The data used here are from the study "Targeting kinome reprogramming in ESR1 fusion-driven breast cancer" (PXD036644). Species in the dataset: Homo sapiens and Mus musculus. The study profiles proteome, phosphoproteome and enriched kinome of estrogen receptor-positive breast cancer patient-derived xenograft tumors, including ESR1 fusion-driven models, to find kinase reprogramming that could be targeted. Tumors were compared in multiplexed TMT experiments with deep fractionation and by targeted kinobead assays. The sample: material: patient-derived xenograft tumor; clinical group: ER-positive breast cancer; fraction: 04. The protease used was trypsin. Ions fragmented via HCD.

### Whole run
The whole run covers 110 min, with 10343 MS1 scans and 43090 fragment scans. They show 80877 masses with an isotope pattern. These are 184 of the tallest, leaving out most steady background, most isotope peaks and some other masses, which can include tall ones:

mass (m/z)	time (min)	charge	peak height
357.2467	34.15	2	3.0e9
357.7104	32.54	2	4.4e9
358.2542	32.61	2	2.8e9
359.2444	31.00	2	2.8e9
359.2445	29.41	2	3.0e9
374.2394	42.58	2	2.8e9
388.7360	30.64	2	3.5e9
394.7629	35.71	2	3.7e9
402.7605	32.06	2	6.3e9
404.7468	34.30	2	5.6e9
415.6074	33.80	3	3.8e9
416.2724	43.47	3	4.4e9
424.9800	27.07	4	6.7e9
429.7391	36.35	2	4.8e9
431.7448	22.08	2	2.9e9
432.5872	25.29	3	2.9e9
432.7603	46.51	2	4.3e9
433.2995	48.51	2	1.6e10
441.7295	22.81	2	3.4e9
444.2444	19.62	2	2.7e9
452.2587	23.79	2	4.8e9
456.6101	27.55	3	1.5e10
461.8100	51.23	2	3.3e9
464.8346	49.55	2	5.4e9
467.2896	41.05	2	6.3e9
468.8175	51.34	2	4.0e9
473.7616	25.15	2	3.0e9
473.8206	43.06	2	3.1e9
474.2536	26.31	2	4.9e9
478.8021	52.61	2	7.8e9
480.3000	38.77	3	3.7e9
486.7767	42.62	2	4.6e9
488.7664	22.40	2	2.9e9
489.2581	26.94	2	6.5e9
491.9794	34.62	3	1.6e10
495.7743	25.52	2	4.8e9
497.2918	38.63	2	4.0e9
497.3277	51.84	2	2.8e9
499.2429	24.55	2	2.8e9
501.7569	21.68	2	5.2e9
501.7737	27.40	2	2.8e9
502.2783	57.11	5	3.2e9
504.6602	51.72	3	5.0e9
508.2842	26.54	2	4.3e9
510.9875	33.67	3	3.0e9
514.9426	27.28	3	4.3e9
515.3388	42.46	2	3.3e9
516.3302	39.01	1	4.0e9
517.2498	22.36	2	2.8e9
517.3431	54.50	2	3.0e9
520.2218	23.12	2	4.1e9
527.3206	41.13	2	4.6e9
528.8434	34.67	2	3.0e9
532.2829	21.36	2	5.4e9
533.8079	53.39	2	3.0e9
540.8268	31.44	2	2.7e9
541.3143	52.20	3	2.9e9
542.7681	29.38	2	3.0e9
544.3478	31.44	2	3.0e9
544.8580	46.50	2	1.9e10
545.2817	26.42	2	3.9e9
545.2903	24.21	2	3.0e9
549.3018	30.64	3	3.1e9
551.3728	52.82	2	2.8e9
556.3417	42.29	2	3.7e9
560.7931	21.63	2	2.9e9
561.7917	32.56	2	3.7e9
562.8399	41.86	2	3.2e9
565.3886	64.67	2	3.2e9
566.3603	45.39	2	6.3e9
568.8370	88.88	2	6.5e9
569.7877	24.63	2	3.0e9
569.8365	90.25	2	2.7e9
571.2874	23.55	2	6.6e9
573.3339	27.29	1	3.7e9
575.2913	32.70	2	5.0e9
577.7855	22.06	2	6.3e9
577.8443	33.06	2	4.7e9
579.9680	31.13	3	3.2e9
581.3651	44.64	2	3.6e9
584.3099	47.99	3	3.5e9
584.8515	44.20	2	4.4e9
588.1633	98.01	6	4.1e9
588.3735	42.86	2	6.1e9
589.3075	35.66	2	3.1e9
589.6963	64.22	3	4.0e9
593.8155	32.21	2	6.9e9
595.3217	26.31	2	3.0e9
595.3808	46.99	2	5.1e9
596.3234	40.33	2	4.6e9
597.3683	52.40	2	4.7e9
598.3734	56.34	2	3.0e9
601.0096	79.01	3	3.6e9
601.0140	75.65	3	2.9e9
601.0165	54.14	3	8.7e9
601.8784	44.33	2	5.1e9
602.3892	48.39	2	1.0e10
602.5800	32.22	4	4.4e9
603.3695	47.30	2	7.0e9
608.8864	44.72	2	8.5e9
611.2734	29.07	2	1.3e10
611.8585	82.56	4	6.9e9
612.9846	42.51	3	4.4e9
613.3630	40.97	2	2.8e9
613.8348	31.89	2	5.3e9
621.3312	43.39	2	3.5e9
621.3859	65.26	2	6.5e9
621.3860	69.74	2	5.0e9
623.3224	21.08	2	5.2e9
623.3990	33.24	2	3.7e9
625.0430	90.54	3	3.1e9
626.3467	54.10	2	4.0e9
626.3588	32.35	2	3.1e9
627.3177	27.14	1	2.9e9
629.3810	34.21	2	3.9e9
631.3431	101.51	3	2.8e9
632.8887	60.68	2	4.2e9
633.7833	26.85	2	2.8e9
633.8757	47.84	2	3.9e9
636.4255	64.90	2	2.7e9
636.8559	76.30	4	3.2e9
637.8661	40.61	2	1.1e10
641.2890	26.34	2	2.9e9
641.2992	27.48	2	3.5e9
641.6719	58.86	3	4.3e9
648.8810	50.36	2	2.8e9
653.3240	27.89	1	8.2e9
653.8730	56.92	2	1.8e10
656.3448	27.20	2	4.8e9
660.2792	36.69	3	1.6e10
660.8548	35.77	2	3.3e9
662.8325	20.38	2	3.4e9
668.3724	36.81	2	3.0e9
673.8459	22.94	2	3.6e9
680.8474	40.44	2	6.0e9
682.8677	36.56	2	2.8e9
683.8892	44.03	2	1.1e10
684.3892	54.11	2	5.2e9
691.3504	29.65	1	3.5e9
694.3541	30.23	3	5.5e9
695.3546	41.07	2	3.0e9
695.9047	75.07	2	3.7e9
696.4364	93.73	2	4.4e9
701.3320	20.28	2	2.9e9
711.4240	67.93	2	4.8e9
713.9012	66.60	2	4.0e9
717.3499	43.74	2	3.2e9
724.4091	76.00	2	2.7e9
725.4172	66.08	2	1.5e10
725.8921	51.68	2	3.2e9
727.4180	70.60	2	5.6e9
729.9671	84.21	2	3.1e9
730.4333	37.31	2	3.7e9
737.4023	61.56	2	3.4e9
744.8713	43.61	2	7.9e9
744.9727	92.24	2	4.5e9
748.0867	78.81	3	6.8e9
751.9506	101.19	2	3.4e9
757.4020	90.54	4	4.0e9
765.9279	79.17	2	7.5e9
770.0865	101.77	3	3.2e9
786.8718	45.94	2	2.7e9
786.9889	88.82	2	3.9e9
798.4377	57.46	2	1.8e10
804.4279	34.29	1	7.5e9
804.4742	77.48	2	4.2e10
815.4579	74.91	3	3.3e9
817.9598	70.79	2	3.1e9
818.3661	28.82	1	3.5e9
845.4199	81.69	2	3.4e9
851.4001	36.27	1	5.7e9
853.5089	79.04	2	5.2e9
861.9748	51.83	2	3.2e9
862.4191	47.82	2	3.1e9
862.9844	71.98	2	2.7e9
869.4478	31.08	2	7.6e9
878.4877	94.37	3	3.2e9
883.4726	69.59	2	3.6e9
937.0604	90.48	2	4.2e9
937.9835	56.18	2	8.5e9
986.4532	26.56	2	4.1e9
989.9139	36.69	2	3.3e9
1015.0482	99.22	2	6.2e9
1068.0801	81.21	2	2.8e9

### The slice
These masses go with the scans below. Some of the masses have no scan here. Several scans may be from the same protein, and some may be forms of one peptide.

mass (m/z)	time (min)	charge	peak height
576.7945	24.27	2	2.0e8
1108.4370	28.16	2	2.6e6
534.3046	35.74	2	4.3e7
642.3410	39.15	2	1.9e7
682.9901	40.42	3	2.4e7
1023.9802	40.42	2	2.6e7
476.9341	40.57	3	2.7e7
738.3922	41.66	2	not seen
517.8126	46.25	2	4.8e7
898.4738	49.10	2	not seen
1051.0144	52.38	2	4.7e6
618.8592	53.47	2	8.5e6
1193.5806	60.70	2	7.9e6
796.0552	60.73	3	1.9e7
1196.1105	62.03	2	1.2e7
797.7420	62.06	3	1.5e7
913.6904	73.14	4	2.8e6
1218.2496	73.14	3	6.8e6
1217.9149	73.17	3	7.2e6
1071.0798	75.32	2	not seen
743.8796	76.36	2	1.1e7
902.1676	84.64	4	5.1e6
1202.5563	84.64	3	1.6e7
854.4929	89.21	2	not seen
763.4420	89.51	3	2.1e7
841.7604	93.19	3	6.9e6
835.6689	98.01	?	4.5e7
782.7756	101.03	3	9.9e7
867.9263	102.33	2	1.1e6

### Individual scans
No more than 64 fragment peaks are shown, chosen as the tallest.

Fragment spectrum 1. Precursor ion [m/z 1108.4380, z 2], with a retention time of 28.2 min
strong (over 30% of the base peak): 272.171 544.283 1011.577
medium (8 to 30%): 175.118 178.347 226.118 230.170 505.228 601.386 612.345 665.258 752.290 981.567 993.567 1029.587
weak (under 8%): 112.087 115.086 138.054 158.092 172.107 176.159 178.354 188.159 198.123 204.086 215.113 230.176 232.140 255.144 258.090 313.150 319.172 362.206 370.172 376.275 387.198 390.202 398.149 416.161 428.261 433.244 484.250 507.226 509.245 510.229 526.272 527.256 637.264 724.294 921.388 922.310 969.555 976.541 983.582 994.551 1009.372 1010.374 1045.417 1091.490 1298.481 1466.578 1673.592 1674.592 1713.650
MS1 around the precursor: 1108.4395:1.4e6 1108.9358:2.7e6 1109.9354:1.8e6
Peptide call: (tmt)-C(cam)DC(cam)SPC(cam)GTETC(cam)DPQSGR
Reliability: secure, 99%
Peak assignments: y_1 = 175.118, y_2 = 232.140, y_3 = 319.172, y_5 = 544.283, b_1 = 390.202, b_2 = 505.228, b_3 = 665.258, b_4 = 752.290, b_6 = 1009.372, y_1-NH3 = 158.092, y_2-NH3 = 215.113, y_5-H2O = 526.272, y_5-NH3 = 527.256, a_1 = 362.206, a_3 = 637.264, a_4 = 724.294, int(PQ-CO) = 198.123, int(PQ) = 226.118, int(PC(cam)) = 258.090, int(PQS) = 313.150, int(PQSG) = 370.172, int(PC(cam)GT) = 416.161, R-NH3 immonium = 112.087, intact tag = 230.170, b_6 13C = 1010.374

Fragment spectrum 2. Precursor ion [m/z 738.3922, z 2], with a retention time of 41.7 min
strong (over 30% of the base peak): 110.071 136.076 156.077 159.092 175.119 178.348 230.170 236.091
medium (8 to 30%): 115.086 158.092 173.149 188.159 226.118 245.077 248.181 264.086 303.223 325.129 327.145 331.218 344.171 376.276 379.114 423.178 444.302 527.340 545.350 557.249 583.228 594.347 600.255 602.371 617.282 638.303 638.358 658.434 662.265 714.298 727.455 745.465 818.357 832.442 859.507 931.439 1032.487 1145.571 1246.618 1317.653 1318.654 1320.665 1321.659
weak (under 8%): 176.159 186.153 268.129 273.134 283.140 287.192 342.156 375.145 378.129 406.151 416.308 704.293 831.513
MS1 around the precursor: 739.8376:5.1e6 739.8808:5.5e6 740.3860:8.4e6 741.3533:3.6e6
Peptide call: (tmt)-TLTISNPQGC(cam)R
Reliability: secure, 99%
Peak assignments: y_1 = 175.119, y_5 = 617.282, y_7 = 818.357, y_8 = 931.439, y_9 = 1032.487, y_10 = 1145.571, b_1 = 331.218, b_2 = 444.302, b_3 = 545.350, b_4 = 658.434, b_5 = 745.465, b_6 = 859.507, y_1-NH3 = 158.092, y_3-NH3 = 375.145, y_5-NH3 = 600.255, y_6-NH3 = 714.298, b_3-H2O = 527.340, b_5-H2O = 727.455, a_1 = 303.223, a_2 = 416.308, a_6 = 831.513, int(PQG) = 283.140, intact tag = 230.170

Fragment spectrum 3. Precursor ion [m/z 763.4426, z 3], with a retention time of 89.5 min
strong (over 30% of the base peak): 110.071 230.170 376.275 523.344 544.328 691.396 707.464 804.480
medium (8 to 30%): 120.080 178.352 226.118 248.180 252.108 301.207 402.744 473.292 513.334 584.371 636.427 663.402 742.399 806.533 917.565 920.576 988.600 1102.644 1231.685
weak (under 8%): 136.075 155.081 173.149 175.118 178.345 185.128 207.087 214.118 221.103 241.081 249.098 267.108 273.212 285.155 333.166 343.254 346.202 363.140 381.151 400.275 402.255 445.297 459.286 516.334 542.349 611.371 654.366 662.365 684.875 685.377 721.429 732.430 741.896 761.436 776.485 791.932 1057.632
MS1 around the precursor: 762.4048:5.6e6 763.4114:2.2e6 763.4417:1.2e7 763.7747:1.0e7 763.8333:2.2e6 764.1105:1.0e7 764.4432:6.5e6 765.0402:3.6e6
Peptide call: (tmt)-ATAAFILANEHNVALFK(tmt)
Reliability: secure, 99%
Peak assignments: y_1 = 376.275, y_2 = 523.344, y_3 = 636.427, y_4 = 707.464, y_5 = 806.533, y_6 = 920.576, y_7 = 1057.632, b_1 = 301.207, b_2 = 402.255, b_3 = 473.292, b_4 = 544.328, b_5 = 691.396, b_6 = 804.480, b_7 = 917.565, b_8 = 988.600, b_9 = 1102.644, b_10 = 1231.685, b_11(2+) = 684.875, b_12(2+) = 741.896, a_1 = 273.212, a_3 = 445.297, a_4 = 516.334, a_5 = 663.402, a_6 = 776.485, int(LA) = 185.128, int(NV) = 214.118, int(EH-H2O) = 249.098, int(HN) = 252.108, int(EH) = 267.108, int(NVA) = 285.155, int(NEH-H2O) = 363.140, int(NEH) = 381.151, H immonium = 110.071, F immonium = 120.080, intact tag = 230.170, b_11(2+) 13C = 685.377, b_12(2+) 13C = 742.399

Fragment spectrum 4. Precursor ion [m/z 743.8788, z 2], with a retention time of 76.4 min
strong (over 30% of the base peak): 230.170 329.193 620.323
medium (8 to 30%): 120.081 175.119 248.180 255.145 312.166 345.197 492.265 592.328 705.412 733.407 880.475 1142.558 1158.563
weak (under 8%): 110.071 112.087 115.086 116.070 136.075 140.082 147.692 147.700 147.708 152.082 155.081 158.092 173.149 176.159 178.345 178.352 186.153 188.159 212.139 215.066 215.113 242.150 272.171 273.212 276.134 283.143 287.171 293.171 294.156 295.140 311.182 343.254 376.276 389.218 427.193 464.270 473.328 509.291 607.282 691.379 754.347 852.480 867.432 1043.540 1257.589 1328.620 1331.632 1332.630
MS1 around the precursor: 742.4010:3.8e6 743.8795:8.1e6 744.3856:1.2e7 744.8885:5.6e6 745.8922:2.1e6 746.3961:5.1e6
Peptide call: (tmt)-DFQLFYDGPR
Reliability: secure, 99%
Peak assignments: y_1 = 175.119, y_2 = 272.171, y_3 = 329.193, y_5 = 607.282, y_6 = 754.347, y_7 = 867.432, y_9 = 1142.558, b_1 = 345.197, b_2 = 492.265, b_3 = 620.323, b_4 = 733.407, b_5 = 880.475, b_6 = 1043.540, b_7 = 1158.563, y_1-NH3 = 158.092, y_2-NH3 = 255.145, y_3-H2O = 311.182, y_3-NH3 = 312.166, y_4-NH3 = 427.193, y_5-H2O(2+) = 295.140, a_2 = 464.270, a_3 = 592.328, a_4 = 705.412, a_5 = 852.480, int(GP) = 155.081, int(QL) = 242.150, int(FQ) = 276.134, int(FQL) = 389.218, R-NH3 immonium = 112.087, F immonium = 120.081, Y immonium = 136.075, intact tag = 230.170

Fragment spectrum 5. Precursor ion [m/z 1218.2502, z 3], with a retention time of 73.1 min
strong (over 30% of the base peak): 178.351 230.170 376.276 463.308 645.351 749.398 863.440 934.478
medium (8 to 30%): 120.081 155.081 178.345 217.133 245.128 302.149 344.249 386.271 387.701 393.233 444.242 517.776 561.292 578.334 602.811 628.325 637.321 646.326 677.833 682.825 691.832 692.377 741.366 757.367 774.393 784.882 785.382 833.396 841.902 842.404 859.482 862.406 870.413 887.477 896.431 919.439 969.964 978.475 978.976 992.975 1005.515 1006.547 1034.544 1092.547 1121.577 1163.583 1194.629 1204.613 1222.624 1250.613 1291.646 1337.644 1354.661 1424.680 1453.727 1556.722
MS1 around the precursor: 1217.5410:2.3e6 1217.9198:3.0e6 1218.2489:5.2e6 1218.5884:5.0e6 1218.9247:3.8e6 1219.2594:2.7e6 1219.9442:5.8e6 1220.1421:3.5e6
Peptide call: (tmt)-RGSDELFSTC(cam)VSNGPFIMSSSASAANGNDSK(tmt) selected as M+1
Reliability: probable, 90%
Other candidates: (tmt)-RGSDELFSTC(cam)VSN(deam)GPFIMSSSASAANGNDSK(tmt) - outside chance, 10%
Peak assignments (first sequence): y_1 = 376.276, y_2 = 463.308, y_3 = 578.334, y_4 = 692.377, y_5 = 749.398, y_6 = 863.440, y_7 = 934.478, y_8 = 1005.515, y_9 = 1092.547, y_10 = 1163.583, y_11 = 1250.613, y_12 = 1337.644, y_13 = 1424.680, b_1 = 386.271, b_4 = 645.351, b_5 = 774.393, b_5(2+) = 387.701, b_6 = 887.477, b_6(2+) = 444.242, b_7 = 1034.544, b_7(2+) = 517.776, b_8 = 1121.577, b_8(2+) = 561.292, b_9 = 1222.624, b_10(2+) = 691.832, b_11(2+) = 741.366, b_12(2+) = 784.882, b_13(2+) = 841.902, b_14(2+) = 870.413, b_4-NH3 = 628.325, b_5-NH3 = 757.367, b_9-H2O = 1204.613, b_9-H2O(2+) = 602.811, b_10-H2O(2+) = 682.825, b_13-NH3(2+) = 833.396, a_6 = 859.482, a_7 = 1006.547, a_9 = 1194.629, int(GP) = 155.081, int(PF-CO) = 217.133, int(PF) = 245.128, int(GPF) = 302.149, F immonium = 120.081, intact tag = 230.170, b_12(2+) 13C = 785.382, b_13(2+) 13C = 842.404

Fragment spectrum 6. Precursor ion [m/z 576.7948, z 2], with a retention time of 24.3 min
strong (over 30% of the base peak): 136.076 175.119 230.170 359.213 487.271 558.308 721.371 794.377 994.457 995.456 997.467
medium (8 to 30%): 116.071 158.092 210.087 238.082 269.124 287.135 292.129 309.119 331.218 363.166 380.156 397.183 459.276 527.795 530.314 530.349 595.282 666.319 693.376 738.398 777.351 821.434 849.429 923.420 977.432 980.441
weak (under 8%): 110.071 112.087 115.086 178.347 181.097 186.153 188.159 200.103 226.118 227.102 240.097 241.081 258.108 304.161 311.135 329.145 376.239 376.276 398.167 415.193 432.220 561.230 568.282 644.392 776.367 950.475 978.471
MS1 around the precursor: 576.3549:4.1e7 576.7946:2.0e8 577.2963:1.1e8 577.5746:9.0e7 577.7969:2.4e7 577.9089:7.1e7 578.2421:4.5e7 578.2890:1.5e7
Peptide call: (tmt)-EQAYQER
Reliability: secure, 99%
Peak assignments: y_1 = 175.119, y_2 = 304.161, y_3 = 432.220, y_4 = 595.282, y_5 = 666.319, y_6 = 794.377, b_1 = 359.213, b_2 = 487.271, b_3 = 558.308, b_4 = 721.371, b_5 = 849.429, b_6 = 978.471, y_1-NH3 = 158.092, y_2-NH3 = 287.135, y_3-NH3 = 415.193, y_6-H2O = 776.367, y_6-NH3 = 777.351, a_1 = 331.218, a_2 = 459.276, a_3 = 530.314, a_4 = 693.376, a_5 = 821.434, a_6 = 950.475, p-NH3(2+) = 568.282, int(QA) = 200.103, int(QE-H2O) = 240.097, int(QE) = 258.108, int(YQ) = 292.129, int(QAY) = 363.166, R-NH3 immonium = 112.087, Y immonium = 136.076, intact tag = 230.170

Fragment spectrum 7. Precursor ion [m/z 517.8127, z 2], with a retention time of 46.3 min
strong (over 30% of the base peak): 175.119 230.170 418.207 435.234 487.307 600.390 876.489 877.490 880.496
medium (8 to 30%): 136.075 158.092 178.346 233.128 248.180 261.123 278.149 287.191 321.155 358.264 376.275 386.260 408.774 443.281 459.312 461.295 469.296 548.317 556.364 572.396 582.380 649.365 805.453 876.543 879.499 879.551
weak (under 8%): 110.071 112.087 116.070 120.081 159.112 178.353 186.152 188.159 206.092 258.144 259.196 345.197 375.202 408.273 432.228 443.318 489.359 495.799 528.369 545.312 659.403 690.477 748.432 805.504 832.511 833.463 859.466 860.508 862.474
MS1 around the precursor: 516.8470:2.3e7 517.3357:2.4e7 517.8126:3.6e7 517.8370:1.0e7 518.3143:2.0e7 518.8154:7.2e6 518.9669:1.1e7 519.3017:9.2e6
Peptide call: (tmt)-GVTIPYR
Reliability: probable, 95%
Peak assignments: y_1 = 175.119, y_3 = 435.234, y_4 = 548.317, y_5 = 649.365, y_6 = 748.432, b_1 = 287.191, b_2 = 386.260, b_3 = 487.307, b_4 = 600.390, b_6 = 860.508, y_1-NH3 = 158.092, y_2-NH3 = 321.155, y_3-NH3 = 418.207, b_3-H2O = 469.296, b_4-H2O = 582.380, a_1 = 259.196, a_2 = 358.264, a_3 = 459.312, a_4 = 572.396, a_6 = 832.511, int(PY-CO) = 233.128, int(PY) = 261.123, R-NH3 immonium = 112.087, Y immonium = 136.075, intact tag = 230.170

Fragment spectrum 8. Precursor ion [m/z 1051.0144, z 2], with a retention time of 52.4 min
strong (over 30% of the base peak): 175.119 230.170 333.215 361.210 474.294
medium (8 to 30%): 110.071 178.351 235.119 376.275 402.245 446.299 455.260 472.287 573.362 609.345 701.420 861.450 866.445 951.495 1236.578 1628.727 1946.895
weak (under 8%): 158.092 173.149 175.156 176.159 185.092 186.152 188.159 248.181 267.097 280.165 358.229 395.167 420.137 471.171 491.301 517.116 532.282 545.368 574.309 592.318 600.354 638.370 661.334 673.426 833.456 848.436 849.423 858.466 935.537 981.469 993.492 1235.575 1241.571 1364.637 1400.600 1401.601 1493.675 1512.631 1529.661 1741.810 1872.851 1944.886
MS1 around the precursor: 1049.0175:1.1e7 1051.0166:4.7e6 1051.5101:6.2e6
Peptide call: (tmt)-MLVQC(cam)MQDQEHPSIR
Reliability: secure, 99%
Peak assignments: y_1 = 175.119, y_4 = 472.287, y_5 = 609.345, y_7 = 866.445, y_8 = 981.469, y_11 = 1400.600, b_1 = 361.210, b_2 = 474.294, b_3 = 573.362, b_4 = 701.420, b_5 = 861.450, b_8 = 1235.575, y_1-NH3 = 158.092, y_4-NH3 = 455.260, y_5-NH3 = 592.318, y_7-H2O = 848.436, y_7-NH3 = 849.423, a_1 = 333.215, a_2 = 446.299, a_3 = 545.368, a_4 = 673.426, a_5 = 833.456, int(PS) = 185.092, int(HP) = 235.119, int(QEH) = 395.167, int(QC(cam)M) = 420.137, H immonium = 110.071, intact tag = 230.170, b_8 13C = 1236.578

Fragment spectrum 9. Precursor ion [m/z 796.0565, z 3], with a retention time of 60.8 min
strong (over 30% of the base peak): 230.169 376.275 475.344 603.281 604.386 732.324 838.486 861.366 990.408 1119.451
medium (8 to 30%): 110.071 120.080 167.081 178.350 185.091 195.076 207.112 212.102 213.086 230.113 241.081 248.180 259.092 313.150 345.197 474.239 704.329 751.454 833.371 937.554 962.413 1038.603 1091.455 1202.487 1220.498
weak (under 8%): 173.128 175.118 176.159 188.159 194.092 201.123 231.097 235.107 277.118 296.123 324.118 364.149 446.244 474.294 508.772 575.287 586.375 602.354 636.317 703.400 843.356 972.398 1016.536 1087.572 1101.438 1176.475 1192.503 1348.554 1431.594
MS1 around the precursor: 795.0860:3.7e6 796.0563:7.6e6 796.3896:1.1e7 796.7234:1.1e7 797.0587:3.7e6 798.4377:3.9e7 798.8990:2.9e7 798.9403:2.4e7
Peptide call: (tmt)-DEEEEEETQTVSFEVK(tmt)
Reliability: secure, 99%
Peak assignments: y_1 = 376.275, y_2 = 475.344, y_3 = 604.386, y_4 = 751.454, y_5 = 838.486, y_6 = 937.554, y_7 = 1038.603, b_1 = 345.197, b_2 = 474.239, b_3 = 603.281, b_4 = 732.324, b_5 = 861.366, b_6 = 990.408, b_7 = 1119.451, b_8 = 1220.498, b_9 = 1348.554, y_3-H2O = 586.375, b_5-H2O = 843.356, b_6-H2O = 972.398, b_7-H2O = 1101.438, b_8-H2O = 1202.487, b_10-H2O = 1431.594, a_2 = 446.244, a_3 = 575.287, a_4 = 704.329, a_5 = 833.371, a_6 = 962.413, a_7 = 1091.455, a_8 = 1192.503, int(TV-CO) = 173.128, int(TV) = 201.123, int(SF-CO) = 207.112, int(TQ-H2O) = 212.102, int(ET-H2O) = 213.086, int(TQ) = 230.113, int(ET) = 231.097, int(SF) = 235.107, int(EE-H2O) = 241.081, int(EE) = 259.092, int(FE) = 277.118, int(SFE) = 364.149, F immonium = 120.080, intact tag = 230.169

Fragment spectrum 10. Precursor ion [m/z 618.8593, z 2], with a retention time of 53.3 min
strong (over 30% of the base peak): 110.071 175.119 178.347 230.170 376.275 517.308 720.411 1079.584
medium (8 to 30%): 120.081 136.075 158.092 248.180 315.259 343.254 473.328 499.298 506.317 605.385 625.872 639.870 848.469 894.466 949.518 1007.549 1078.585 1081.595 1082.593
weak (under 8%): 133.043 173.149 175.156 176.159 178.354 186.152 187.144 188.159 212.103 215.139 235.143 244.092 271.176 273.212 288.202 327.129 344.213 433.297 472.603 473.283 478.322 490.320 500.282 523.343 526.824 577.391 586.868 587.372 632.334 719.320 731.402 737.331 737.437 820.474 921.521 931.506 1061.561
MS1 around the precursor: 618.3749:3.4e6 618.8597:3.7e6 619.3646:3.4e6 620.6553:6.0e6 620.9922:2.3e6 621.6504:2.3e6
Peptide call: (tmt)-LYVDQTLR
Reliability: secure, 99%
Peak assignments: y_1 = 175.119, y_2 = 288.202, y_4 = 517.308, y_5 = 632.334, y_6 = 731.402, y_7 = 894.466, b_1 = 343.254, b_2 = 506.317, b_3 = 605.385, b_4 = 720.411, b_5 = 848.469, b_6 = 949.518, y_1-NH3 = 158.092, y_2-NH3 = 271.176, y_4-H2O = 499.298, y_4-NH3 = 500.282, b_3-H2O = 587.372, b_6-H2O = 931.506, a_1 = 315.259, a_2 = 478.322, a_3 = 577.391, a_5 = 820.474, a_6 = 921.521, int(TL-CO) = 187.144, int(TL) = 215.139, int(DQ) = 244.092, Y immonium = 136.075, intact tag = 230.170

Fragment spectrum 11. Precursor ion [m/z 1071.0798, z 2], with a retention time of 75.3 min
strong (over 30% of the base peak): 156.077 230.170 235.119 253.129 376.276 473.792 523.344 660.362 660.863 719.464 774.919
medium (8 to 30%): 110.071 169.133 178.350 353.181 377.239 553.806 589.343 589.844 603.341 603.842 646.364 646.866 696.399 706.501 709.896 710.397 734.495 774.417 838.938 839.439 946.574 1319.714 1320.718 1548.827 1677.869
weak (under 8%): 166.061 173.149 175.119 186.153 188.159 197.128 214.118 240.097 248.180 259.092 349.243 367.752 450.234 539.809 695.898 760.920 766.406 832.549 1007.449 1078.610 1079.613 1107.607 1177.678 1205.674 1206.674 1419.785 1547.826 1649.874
Peptide call: (tmt)-FK(tmt)PDC(cam)VNVEEVLPH
Reliability: secure, 99%
Peak assignments: y_1 = 156.077, y_2 = 253.129, b_1 = 377.239, b_2 = 734.495, b_4 = 946.574, b_6 = 1205.674, b_7 = 1319.714, b_7(2+) = 660.362, b_8(2+) = 709.896, b_9 = 1547.826, b_9(2+) = 774.417, b_10(2+) = 838.938, y_2-H2O = 235.119, a_1 = 349.243, a_2 = 706.501, a_6 = 1177.678, H immonium = 110.071, intact tag = 230.170, b_7(2+) 13C = 660.863, b_6 13C = 1206.674, b_7 13C = 1320.718

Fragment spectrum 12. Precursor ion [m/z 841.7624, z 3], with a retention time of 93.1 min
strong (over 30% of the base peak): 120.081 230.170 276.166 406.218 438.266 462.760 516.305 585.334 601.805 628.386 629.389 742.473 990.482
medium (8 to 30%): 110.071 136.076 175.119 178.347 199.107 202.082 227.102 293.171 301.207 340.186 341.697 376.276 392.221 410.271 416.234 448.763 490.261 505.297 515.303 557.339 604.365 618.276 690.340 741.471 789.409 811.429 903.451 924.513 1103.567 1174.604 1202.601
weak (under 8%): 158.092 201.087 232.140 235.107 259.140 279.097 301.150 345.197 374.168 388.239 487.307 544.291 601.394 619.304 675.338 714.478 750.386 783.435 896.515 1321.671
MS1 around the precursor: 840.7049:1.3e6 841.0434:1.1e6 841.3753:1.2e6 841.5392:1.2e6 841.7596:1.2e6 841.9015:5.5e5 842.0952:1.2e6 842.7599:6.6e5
Peptide call: (tmt)-AHFPELYDFALSNVAEVDTR
Reliability: secure, 99%
Peak assignments: y_1 = 175.119, y_2 = 276.166, y_4 = 490.261, y_5 = 619.304, y_6 = 690.340, y_7 = 789.409, y_8 = 903.451, y_9 = 990.482, y_10 = 1103.567, y_11 = 1174.604, y_12 = 1321.671, b_1 = 301.207, b_2 = 438.266, b_3 = 585.334, b_3(2+) = 293.171, b_4(2+) = 341.697, b_5 = 811.429, b_5(2+) = 406.218, b_6 = 924.513, b_6(2+) = 462.760, b_7(2+) = 544.291, b_8 = 1202.601, b_8(2+) = 601.805, b_9(2+) = 675.338, y_1-NH3 = 158.092, y_2-NH3 = 259.140, y_3-NH3 = 374.168, y_5-H2O(2+) = 301.150, a_2 = 410.271, a_3 = 557.339, a_5 = 783.435, a_6 = 896.515, int(PE-CO) = 199.107, int(AE) = 201.087, int(SN) = 202.082, int(PE) = 227.102, int(YD) = 279.097, int(PEL) = 340.186, int(PELYD) = 618.276, H immonium = 110.071, F immonium = 120.081, Y immonium = 136.076, intact tag = 230.170

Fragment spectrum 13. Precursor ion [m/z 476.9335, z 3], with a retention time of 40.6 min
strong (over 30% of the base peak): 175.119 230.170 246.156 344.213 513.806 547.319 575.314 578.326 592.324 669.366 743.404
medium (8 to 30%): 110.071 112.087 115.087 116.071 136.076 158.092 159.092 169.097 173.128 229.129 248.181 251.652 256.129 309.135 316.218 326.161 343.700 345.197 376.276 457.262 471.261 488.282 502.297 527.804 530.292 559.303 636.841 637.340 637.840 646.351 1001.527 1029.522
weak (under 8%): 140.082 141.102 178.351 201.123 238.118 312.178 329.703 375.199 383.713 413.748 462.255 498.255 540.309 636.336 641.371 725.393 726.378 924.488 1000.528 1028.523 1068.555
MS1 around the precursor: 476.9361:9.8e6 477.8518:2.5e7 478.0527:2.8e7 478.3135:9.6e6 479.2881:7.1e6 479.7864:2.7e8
Peptide call: (tmt)-NWRPASLEAR
Reliability: secure, 99%
Peak assignments: y_1 = 175.119, y_2 = 246.156, y_3 = 375.199, y_4 = 488.282, y_5 = 575.314, y_6 = 646.351, y_7 = 743.404, b_1 = 344.213, b_2 = 530.292, b_3(2+) = 343.700, b_6(2+) = 471.261, b_7(2+) = 527.804, b_8(2+) = 592.324, y_1-NH3 = 158.092, y_2-NH3 = 229.129, y_7-H2O = 725.393, y_7-NH3 = 726.378, y_9-NH3 = 1068.555, b_3-NH3 = 669.366, b_4-NH3(2+) = 383.713, b_6-NH3 = 924.488, b_6-H2O(2+) = 462.255, a_1 = 316.218, a_2 = 502.297, int(PA-CO) = 141.102, int(PA) = 169.097, int(SL-CO) = 173.128, int(SL) = 201.123, int(PAS-H2O) = 238.118, int(PAS) = 256.129, int(PASLE) = 498.255, R-NH3 immonium = 112.087, W immonium = 159.092, intact tag = 230.170

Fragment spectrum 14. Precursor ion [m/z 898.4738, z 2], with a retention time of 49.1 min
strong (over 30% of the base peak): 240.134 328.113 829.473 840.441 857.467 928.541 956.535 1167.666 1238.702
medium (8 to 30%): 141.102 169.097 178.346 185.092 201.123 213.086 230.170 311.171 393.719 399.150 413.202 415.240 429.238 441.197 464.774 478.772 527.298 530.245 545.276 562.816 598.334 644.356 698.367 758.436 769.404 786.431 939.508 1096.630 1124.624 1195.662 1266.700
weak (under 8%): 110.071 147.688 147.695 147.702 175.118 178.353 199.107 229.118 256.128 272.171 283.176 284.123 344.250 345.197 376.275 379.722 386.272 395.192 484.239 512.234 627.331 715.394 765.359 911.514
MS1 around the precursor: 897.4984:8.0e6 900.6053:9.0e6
Peptide call: (tmt)-REEAAAVPAAAPDDLA
Reliability: secure, 99%
Peak assignments: y_5 = 530.245, b_1 = 386.272, b_3 = 644.356, b_4 = 715.394, b_5 = 786.431, b_6 = 857.467, b_7 = 956.535, b_8(2+) = 527.298, b_9 = 1124.624, b_9(2+) = 562.816, b_10 = 1195.662, b_10(2+) = 598.334, b_11 = 1266.700, y_5-H2O = 512.234, b_3-NH3 = 627.331, b_4-NH3 = 698.367, b_5-NH3 = 769.404, b_6-NH3 = 840.441, b_7-NH3 = 939.508, a_5 = 758.436, a_6 = 829.473, a_7 = 928.541, a_9 = 1096.630, a_10 = 1167.666, a_11 = 1238.702, int(PAA) = 240.134, int(APD) = 284.123, int(PAAA) = 311.171, int(PDD) = 328.113, int(APDD) = 399.150, int(PDDL) = 441.197, intact tag = 230.170

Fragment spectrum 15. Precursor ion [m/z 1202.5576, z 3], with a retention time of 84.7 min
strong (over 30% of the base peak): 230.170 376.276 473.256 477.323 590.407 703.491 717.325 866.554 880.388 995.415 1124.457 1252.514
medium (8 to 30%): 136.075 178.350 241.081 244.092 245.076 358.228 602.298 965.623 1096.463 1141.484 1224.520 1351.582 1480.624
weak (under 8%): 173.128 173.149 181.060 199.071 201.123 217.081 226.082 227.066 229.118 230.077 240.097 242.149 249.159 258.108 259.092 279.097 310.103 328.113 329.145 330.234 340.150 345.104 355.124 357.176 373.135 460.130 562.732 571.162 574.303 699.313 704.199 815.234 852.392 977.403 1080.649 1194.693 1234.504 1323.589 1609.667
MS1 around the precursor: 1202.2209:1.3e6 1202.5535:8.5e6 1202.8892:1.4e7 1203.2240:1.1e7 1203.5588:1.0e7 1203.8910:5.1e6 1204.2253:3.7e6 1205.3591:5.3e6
Peptide call: (tmt)-QDEDYDEQVEESLQDEDDNDVYILTK(tmt)
Reliability: secure, 99%
Peak assignments: y_1 = 376.276, y_2 = 477.323, y_3 = 590.407, y_4 = 703.491, y_5 = 866.554, y_6 = 965.623, y_7 = 1080.649, y_8 = 1194.693, b_1 = 358.228, b_2 = 473.256, b_3 = 602.298, b_4 = 717.325, b_5 = 880.388, b_6 = 995.415, b_7 = 1124.457, b_8 = 1252.514, b_9 = 1351.582, b_10 = 1480.624, b_11 = 1609.667, b_4-H2O = 699.313, b_6-H2O = 977.403, b_8-H2O = 1234.504, a_1 = 330.234, a_3 = 574.303, a_5 = 852.392, a_7 = 1096.463, a_8 = 1224.520, a_9 = 1323.589, int(SL-CO) = 173.128, int(ES-H2O) = 199.071, int(SL) = 201.123, int(ES) = 217.081, int(DE-H2O) = 227.066, int(VE) = 229.118, int(DN) = 230.077, int(EQ-H2O) = 240.097, int(EE-H2O) = 241.081, int(LQ) = 242.149, int(QD) = 244.092, int(DE) = 245.076, int(EQ) = 258.108, int(EE) = 259.092, int(DY) = 279.097, int(NDV) = 329.145, int(DDN) = 345.104, int(DEQ-H2O) = 355.124, int(EQV) = 357.176, int(DEQ) = 373.135, int(DDND) = 460.130, Y immonium = 136.075, intact tag = 230.170

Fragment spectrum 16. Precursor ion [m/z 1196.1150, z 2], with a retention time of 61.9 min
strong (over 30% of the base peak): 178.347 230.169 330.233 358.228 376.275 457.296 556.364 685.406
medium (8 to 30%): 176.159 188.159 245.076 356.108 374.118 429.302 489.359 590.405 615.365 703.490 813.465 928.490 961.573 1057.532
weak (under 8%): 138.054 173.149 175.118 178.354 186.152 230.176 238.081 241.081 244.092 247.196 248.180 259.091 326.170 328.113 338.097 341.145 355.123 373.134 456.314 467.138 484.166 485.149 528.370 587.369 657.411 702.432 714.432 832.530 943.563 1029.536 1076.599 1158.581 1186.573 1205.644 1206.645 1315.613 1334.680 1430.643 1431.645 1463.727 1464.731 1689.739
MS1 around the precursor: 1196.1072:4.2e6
Peptide call: (tmt)-QVVEQDEEEDEELTLK(tmt)
Reliability: secure, 99%
Peak assignments: y_1 = 376.275, y_2 = 489.359, y_3 = 590.405, y_4 = 703.490, y_5 = 832.530, y_6 = 961.573, y_7 = 1076.599, y_8 = 1205.644, y_9 = 1334.680, y_10 = 1463.727, b_1 = 358.228, b_2 = 457.296, b_3 = 556.364, b_4 = 685.406, b_5 = 813.465, b_6 = 928.490, b_7 = 1057.532, b_8 = 1186.573, b_9 = 1315.613, b_10 = 1430.643, y_6-H2O = 943.563, a_1 = 330.233, a_2 = 429.302, a_3 = 528.370, a_4 = 657.411, a_7 = 1029.536, a_8 = 1158.581, int(EE-H2O) = 241.081, int(QD) = 244.092, int(DE) = 245.076, int(EE) = 259.091, int(EQD-H2O) = 355.123, int(DEE-H2O) = 356.108, int(EQD) = 373.134, int(DEE) = 374.118, intact tag = 230.169, y_8 13C = 1206.645, b_10 13C = 1431.645, y_10 13C = 1464.731

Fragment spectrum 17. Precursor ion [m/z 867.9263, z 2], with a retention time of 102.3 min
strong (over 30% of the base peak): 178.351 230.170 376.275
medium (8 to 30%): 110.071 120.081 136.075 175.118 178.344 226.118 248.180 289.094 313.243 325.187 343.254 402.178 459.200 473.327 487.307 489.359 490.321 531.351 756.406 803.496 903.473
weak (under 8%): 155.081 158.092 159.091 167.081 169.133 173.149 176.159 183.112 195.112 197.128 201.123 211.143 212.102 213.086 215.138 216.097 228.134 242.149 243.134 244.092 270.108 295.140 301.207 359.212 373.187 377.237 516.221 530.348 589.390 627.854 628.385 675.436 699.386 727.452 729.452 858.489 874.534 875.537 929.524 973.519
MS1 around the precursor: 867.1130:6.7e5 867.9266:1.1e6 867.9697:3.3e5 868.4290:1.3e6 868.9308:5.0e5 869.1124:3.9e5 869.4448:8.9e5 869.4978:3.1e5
Peptide call: unidentified

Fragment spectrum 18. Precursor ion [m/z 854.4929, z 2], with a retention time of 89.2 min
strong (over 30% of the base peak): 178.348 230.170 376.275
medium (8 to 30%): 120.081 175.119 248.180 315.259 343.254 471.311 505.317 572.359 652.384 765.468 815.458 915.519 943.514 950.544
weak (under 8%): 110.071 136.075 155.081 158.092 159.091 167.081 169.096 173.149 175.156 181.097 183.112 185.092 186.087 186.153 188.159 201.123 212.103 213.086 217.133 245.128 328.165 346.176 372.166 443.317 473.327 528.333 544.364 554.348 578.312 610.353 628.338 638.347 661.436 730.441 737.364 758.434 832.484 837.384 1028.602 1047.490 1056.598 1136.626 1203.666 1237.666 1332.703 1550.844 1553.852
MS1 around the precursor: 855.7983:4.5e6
Peptide call: (tmt)-LQTWGQIFEK(tmt)
Reliability: secure, 99%
Peak assignments: y_1 = 376.275, y_2 = 505.317, y_3 = 652.384, y_4 = 765.468, y_6 = 950.544, y_7 = 1136.626, y_8 = 1237.666, b_1 = 343.254, b_2 = 471.311, b_3 = 572.359, b_4 = 758.434, b_5 = 815.458, b_6 = 943.514, b_7 = 1056.598, b_8 = 1203.666, b_9 = 1332.703, b_3-H2O = 554.348, a_1 = 315.259, a_2 = 443.317, a_3 = 544.364, a_4 = 730.441, a_6 = 915.519, a_7 = 1028.602, int(GQ-CO) = 158.092, int(GQ) = 186.087, int(WGQ) = 372.166, F immonium = 120.081, W immonium = 159.091, intact tag = 230.170

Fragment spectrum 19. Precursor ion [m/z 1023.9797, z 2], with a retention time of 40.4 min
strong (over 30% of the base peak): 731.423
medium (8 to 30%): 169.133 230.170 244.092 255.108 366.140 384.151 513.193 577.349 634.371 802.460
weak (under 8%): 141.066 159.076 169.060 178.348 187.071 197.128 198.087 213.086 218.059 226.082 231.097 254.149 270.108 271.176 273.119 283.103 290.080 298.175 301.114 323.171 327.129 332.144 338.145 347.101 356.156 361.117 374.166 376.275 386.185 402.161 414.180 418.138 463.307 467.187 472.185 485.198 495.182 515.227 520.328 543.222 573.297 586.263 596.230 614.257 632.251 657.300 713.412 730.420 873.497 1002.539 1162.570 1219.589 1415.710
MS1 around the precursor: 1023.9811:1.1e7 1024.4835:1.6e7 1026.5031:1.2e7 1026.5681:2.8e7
Peptide call: (ac)-SGGGTETPVGC(cam)EAAPGGGSK(tmt)
Reliability: secure, 99%
Peak assignments: y_1 = 376.275, y_2 = 463.307, y_3 = 520.328, y_4 = 577.349, y_5 = 634.371, y_6 = 731.423, y_7 = 802.460, y_8 = 873.497, y_9 = 1002.539, y_10 = 1162.570, y_11 = 1219.589, y_13 = 1415.710, b_2 = 187.071, b_3 = 244.092, b_4 = 301.114, b_5 = 402.161, b_7 = 632.251, y_6-H2O = 713.412, b_2-H2O = 169.060, b_3-H2O = 226.082, b_4-H2O = 283.103, b_5-H2O = 384.151, b_6-H2O = 513.193, a_2 = 159.076, a_4 = 273.119, a_5 = 374.166, int(PV-CO) = 169.133, int(PV) = 197.128, int(TE-H2O) = 213.086, int(GC(cam)) = 218.059, int(TE) = 231.097, int(PVG) = 254.149, int(C(cam)E) = 290.080, int(TPV) = 298.175, int(TET) = 332.144, int(GC(cam)E) = 347.101, int(PGGGS) = 356.156, int(C(cam)EA) = 361.117, int(PVGC(cam)) = 414.180, int(GC(cam)EA) = 418.138, int(PVGC(cam)E) = 543.222, int(PVGC(cam)EA) = 614.257, intact tag = 230.170

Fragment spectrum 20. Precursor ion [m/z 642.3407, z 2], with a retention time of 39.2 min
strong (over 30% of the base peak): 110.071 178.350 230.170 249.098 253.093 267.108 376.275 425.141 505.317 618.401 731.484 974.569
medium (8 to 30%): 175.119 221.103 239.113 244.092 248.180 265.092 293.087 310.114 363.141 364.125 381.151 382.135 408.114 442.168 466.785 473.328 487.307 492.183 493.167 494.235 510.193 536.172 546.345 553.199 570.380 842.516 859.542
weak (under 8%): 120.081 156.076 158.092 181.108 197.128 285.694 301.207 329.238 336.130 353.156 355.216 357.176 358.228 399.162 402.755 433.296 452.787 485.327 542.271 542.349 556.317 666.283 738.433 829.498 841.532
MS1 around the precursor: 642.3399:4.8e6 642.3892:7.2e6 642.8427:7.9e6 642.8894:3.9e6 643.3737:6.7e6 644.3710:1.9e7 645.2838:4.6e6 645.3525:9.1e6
Peptide call: not identified

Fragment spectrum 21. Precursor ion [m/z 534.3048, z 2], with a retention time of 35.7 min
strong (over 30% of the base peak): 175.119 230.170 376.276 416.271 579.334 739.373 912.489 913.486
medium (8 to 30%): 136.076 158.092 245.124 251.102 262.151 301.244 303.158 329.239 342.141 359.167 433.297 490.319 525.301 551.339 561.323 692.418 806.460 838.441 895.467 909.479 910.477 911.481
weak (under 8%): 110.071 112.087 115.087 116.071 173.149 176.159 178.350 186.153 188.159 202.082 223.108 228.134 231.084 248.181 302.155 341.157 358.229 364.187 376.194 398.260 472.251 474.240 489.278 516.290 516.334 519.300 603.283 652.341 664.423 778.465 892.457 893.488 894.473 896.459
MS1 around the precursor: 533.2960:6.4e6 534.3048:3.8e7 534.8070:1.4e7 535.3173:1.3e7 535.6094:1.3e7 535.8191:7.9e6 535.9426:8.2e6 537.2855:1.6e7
Peptide call: (tmt)-VSYINSR
Reliability: secure, 99%
Peak assignments: y_1 = 175.119, y_2 = 262.151, y_3 = 376.194, y_4 = 489.278, y_5 = 652.341, y_6 = 739.373, b_1 = 329.239, b_2 = 416.271, b_3 = 579.334, b_4 = 692.418, b_5 = 806.460, b_6 = 893.488, y_1-NH3 = 158.092, y_2-NH3 = 245.124, y_3-NH3 = 359.167, y_4-NH3 = 472.251, b_2-H2O = 398.260, b_3-H2O = 561.323, a_1 = 301.244, a_3 = 551.339, a_4 = 664.423, a_5 = 778.465, p-H2O(2+) = 525.301, int(NS) = 202.082, int(SY-CO) = 223.108, int(IN) = 228.134, int(SY) = 251.102, int(SYI) = 364.187, R-NH3 immonium = 112.087, Y immonium = 136.076, intact tag = 230.170

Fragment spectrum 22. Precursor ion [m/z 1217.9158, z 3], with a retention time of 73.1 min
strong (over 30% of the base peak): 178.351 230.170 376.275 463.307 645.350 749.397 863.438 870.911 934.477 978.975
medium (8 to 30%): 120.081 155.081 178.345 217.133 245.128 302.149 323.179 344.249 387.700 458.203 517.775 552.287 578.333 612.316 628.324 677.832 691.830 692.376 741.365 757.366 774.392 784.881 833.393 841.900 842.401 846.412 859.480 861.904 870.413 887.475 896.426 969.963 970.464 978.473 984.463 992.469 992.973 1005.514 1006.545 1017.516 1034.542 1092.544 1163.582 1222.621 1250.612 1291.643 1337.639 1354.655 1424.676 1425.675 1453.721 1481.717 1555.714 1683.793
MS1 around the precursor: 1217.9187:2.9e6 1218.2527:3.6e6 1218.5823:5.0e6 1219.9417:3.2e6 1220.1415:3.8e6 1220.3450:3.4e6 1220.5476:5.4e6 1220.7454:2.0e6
Peptide call: (tmt)-RGSDELFSTC(cam)VSNGPFIMSSSASAANGNDSK(tmt)
Reliability: secure, 99%
Peak assignments: y_1 = 376.275, y_2 = 463.307, y_3 = 578.333, y_4 = 692.376, y_5 = 749.397, y_6 = 863.438, y_7 = 934.477, y_8 = 1005.514, y_9 = 1092.544, y_10 = 1163.582, y_11 = 1250.612, y_12 = 1337.639, y_13 = 1424.676, y_14 = 1555.714, b_4 = 645.350, b_4(2+) = 323.179, b_5 = 774.392, b_5(2+) = 387.700, b_6 = 887.475, b_7 = 1034.542, b_7(2+) = 517.775, b_9 = 1222.621, b_10(2+) = 691.830, b_11 = 1481.717, b_11(2+) = 741.365, b_12(2+) = 784.881, b_13(2+) = 841.900, b_14(2+) = 870.413, b_16(2+) = 992.469, y_6-NH3 = 846.412, b_4-NH3 = 628.324, b_5-NH3 = 757.366, b_7-NH3 = 1017.516, b_8-H2O(2+) = 552.287, b_13-NH3(2+) = 833.393, b_14-NH3(2+) = 861.904, a_6 = 859.480, a_7 = 1006.545, a_11 = 1453.721, int(GP) = 155.081, int(PF-CO) = 217.133, int(PF) = 245.128, int(GPF) = 302.149, F immonium = 120.081, intact tag = 230.170, b_13(2+) 13C = 842.401, b_14(2+) 13C = 870.911, b_16(2+) 13C = 992.973, y_13 13C = 1425.675

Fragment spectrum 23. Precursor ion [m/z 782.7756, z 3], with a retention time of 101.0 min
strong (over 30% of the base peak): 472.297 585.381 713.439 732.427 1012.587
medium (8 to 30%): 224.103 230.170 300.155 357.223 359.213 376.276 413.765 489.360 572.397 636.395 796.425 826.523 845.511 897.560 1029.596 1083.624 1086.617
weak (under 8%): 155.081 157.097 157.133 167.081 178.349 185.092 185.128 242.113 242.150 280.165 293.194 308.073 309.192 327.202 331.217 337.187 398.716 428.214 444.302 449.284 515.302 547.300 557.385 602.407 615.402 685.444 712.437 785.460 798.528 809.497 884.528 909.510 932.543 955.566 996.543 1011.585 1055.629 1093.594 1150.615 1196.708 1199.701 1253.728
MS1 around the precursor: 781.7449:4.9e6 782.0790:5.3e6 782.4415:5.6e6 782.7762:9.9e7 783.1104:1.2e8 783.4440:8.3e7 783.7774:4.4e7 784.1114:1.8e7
Peptide call: (tmt)-ELLQLADALGPSIC(cam)M(ox)LK(tmt)
Reliability: secure, 99%
Peak assignments: y_1 = 376.276, y_2 = 489.360, y_3 = 636.395, y_4 = 796.425, y_4(2+) = 398.716, y_5 = 909.510, y_6 = 996.543, y_7 = 1093.594, y_7(2+) = 547.300, y_8 = 1150.615, b_1 = 359.213, b_2 = 472.297, b_3 = 585.381, b_4 = 713.439, b_5 = 826.523, b_6 = 897.560, b_7 = 1012.587, b_8 = 1083.624, b_9 = 1196.708, b_10 = 1253.728, y_3-CH4SO = 572.397, y_4-CH4SO = 732.427, y_5-CH4SO = 845.511, y_6-CH4SO = 932.543, y_7-CH4SO = 1029.596, y_7-CH4SO(2+) = 515.302, y_8-CH4SO = 1086.617, y_9-CH4SO = 1199.701, b_5-NH3 = 809.497, a_1 = 331.217, a_2 = 444.302, a_3 = 557.385, a_4 = 685.444, a_5 = 798.528, a_8 = 1055.629, int(GP) = 155.081, int(PS-CO) = 157.097, int(LA-CO) = 157.133, int(PS-H2O) = 167.081, int(PS) = 185.092, int(LA) = 185.128, int(GPS-H2O) = 224.103, int(GPS) = 242.113, int(LQ) = 242.150, int(LAD) = 300.155, int(C(cam)M(ox)) = 308.073, int(QLAD) = 428.214, intact tag = 230.170

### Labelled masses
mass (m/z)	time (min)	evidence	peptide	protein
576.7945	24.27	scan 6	(tmt)-EQAYQER	AQR
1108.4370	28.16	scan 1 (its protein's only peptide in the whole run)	(tmt)-C(cam)DC(cam)SPC(cam)GTETC(cam)DPQSGR	Lama5 (rests on one peptide)
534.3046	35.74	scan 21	(tmt)-VSYINSR	CLSTN2
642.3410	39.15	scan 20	unlabelled	-
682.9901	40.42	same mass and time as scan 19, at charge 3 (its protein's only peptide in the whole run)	(ac)-SGGGTETPVGC(cam)EAAPGGGSK(tmt)	BLOC1S5 (rests on one peptide)
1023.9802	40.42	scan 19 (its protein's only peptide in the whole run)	(ac)-SGGGTETPVGC(cam)EAAPGGGSK(tmt)	BLOC1S5 (rests on one peptide)
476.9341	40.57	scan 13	(tmt)-NWRPASLEAR	CLSTN2
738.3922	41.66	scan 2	(tmt)-TLTISNPQGC(cam)R	Irf5
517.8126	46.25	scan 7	(tmt)-GVTIPYR	PCBP2
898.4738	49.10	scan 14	(tmt)-REEAAAVPAAAPDDLA	MTDH
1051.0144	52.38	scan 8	(tmt)-MLVQC(cam)MQDQEHPSIR	Ipo5
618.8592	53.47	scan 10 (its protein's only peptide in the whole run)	(tmt)-LYVDQTLR	BBS1 (rests on one peptide)
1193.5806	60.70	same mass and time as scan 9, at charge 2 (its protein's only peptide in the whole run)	(tmt)-DEEEEEETQTVSFEVK(tmt)	ERCC3 (rests on one peptide)
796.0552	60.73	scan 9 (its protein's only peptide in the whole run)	(tmt)-DEEEEEETQTVSFEVK(tmt)	ERCC3 (rests on one peptide)
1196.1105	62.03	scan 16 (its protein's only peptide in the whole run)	(tmt)-QVVEQDEEEDEELTLK(tmt)	PSEN1 (rests on one peptide)
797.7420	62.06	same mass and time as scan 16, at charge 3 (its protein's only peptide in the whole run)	(tmt)-QVVEQDEEEDEELTLK(tmt)	PSEN1 (rests on one peptide)
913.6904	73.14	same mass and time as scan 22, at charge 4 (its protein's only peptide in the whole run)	(tmt)-RGSDELFSTC(cam)VSNGPFIMSSSASAANGNDSK(tmt)	Ptbp1 (rests on one peptide)
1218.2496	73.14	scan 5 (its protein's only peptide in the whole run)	(tmt)-RGSDELFSTC(cam)VSNGPFIMSSSASAANGNDSK(tmt) selected as M+1	Ptbp1 (rests on one peptide)
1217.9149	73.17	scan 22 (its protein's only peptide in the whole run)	(tmt)-RGSDELFSTC(cam)VSNGPFIMSSSASAANGNDSK(tmt)	Ptbp1 (rests on one peptide)
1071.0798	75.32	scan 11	(tmt)-FK(tmt)PDC(cam)VNVEEVLPH	Ipo5
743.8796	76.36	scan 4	(tmt)-DFQLFYDGPR	Irf5
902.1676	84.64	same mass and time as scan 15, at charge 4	(tmt)-QDEDYDEQVEESLQDEDDNDVYILTK(tmt)	Ipo5
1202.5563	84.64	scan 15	(tmt)-QDEDYDEQVEESLQDEDDNDVYILTK(tmt)	Ipo5
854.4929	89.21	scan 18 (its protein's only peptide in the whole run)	(tmt)-LQTWGQIFEK(tmt)	KICS2 (rests on one peptide)
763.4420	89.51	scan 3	(tmt)-ATAAFILANEHNVALFK(tmt)	Ipo5
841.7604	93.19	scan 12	(tmt)-AHFPELYDFALSNVAEVDTR	AQR
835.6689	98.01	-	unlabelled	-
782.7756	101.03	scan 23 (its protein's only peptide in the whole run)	(tmt)-ELLQLADALGPSIC(cam)M(ox)LK(tmt)	UMPS (rests on one peptide)
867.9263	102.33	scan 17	unlabelled	-

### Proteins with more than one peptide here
- Scans 2 and 4: 2 peptides of Interferon regulatory factor 5 (Irf5, P56477, Mus musculus). These scans cover residues 99-108 and 262-272 of its 497 residues.
- Scans 3, 8, 11 and 15: 4 peptides of Importin-5 (Ipo5, Q8BKC5, Mus musculus). These scans cover residues 176-190, 196-212, 816-841 and 982-995 of its 1097 residues.
- Scans 6 and 12: 2 peptides of RNA helicase aquarius (AQR, O60306, Homo sapiens). These scans cover residues 213-219 and 343-362 of its 1485 residues.
- Scans 13 and 21: 2 peptides of Calsyntenin-2 (CLSTN2, Q9H4D0, Homo sapiens). These scans cover residues 585-591 and 756-765 of its 955 residues.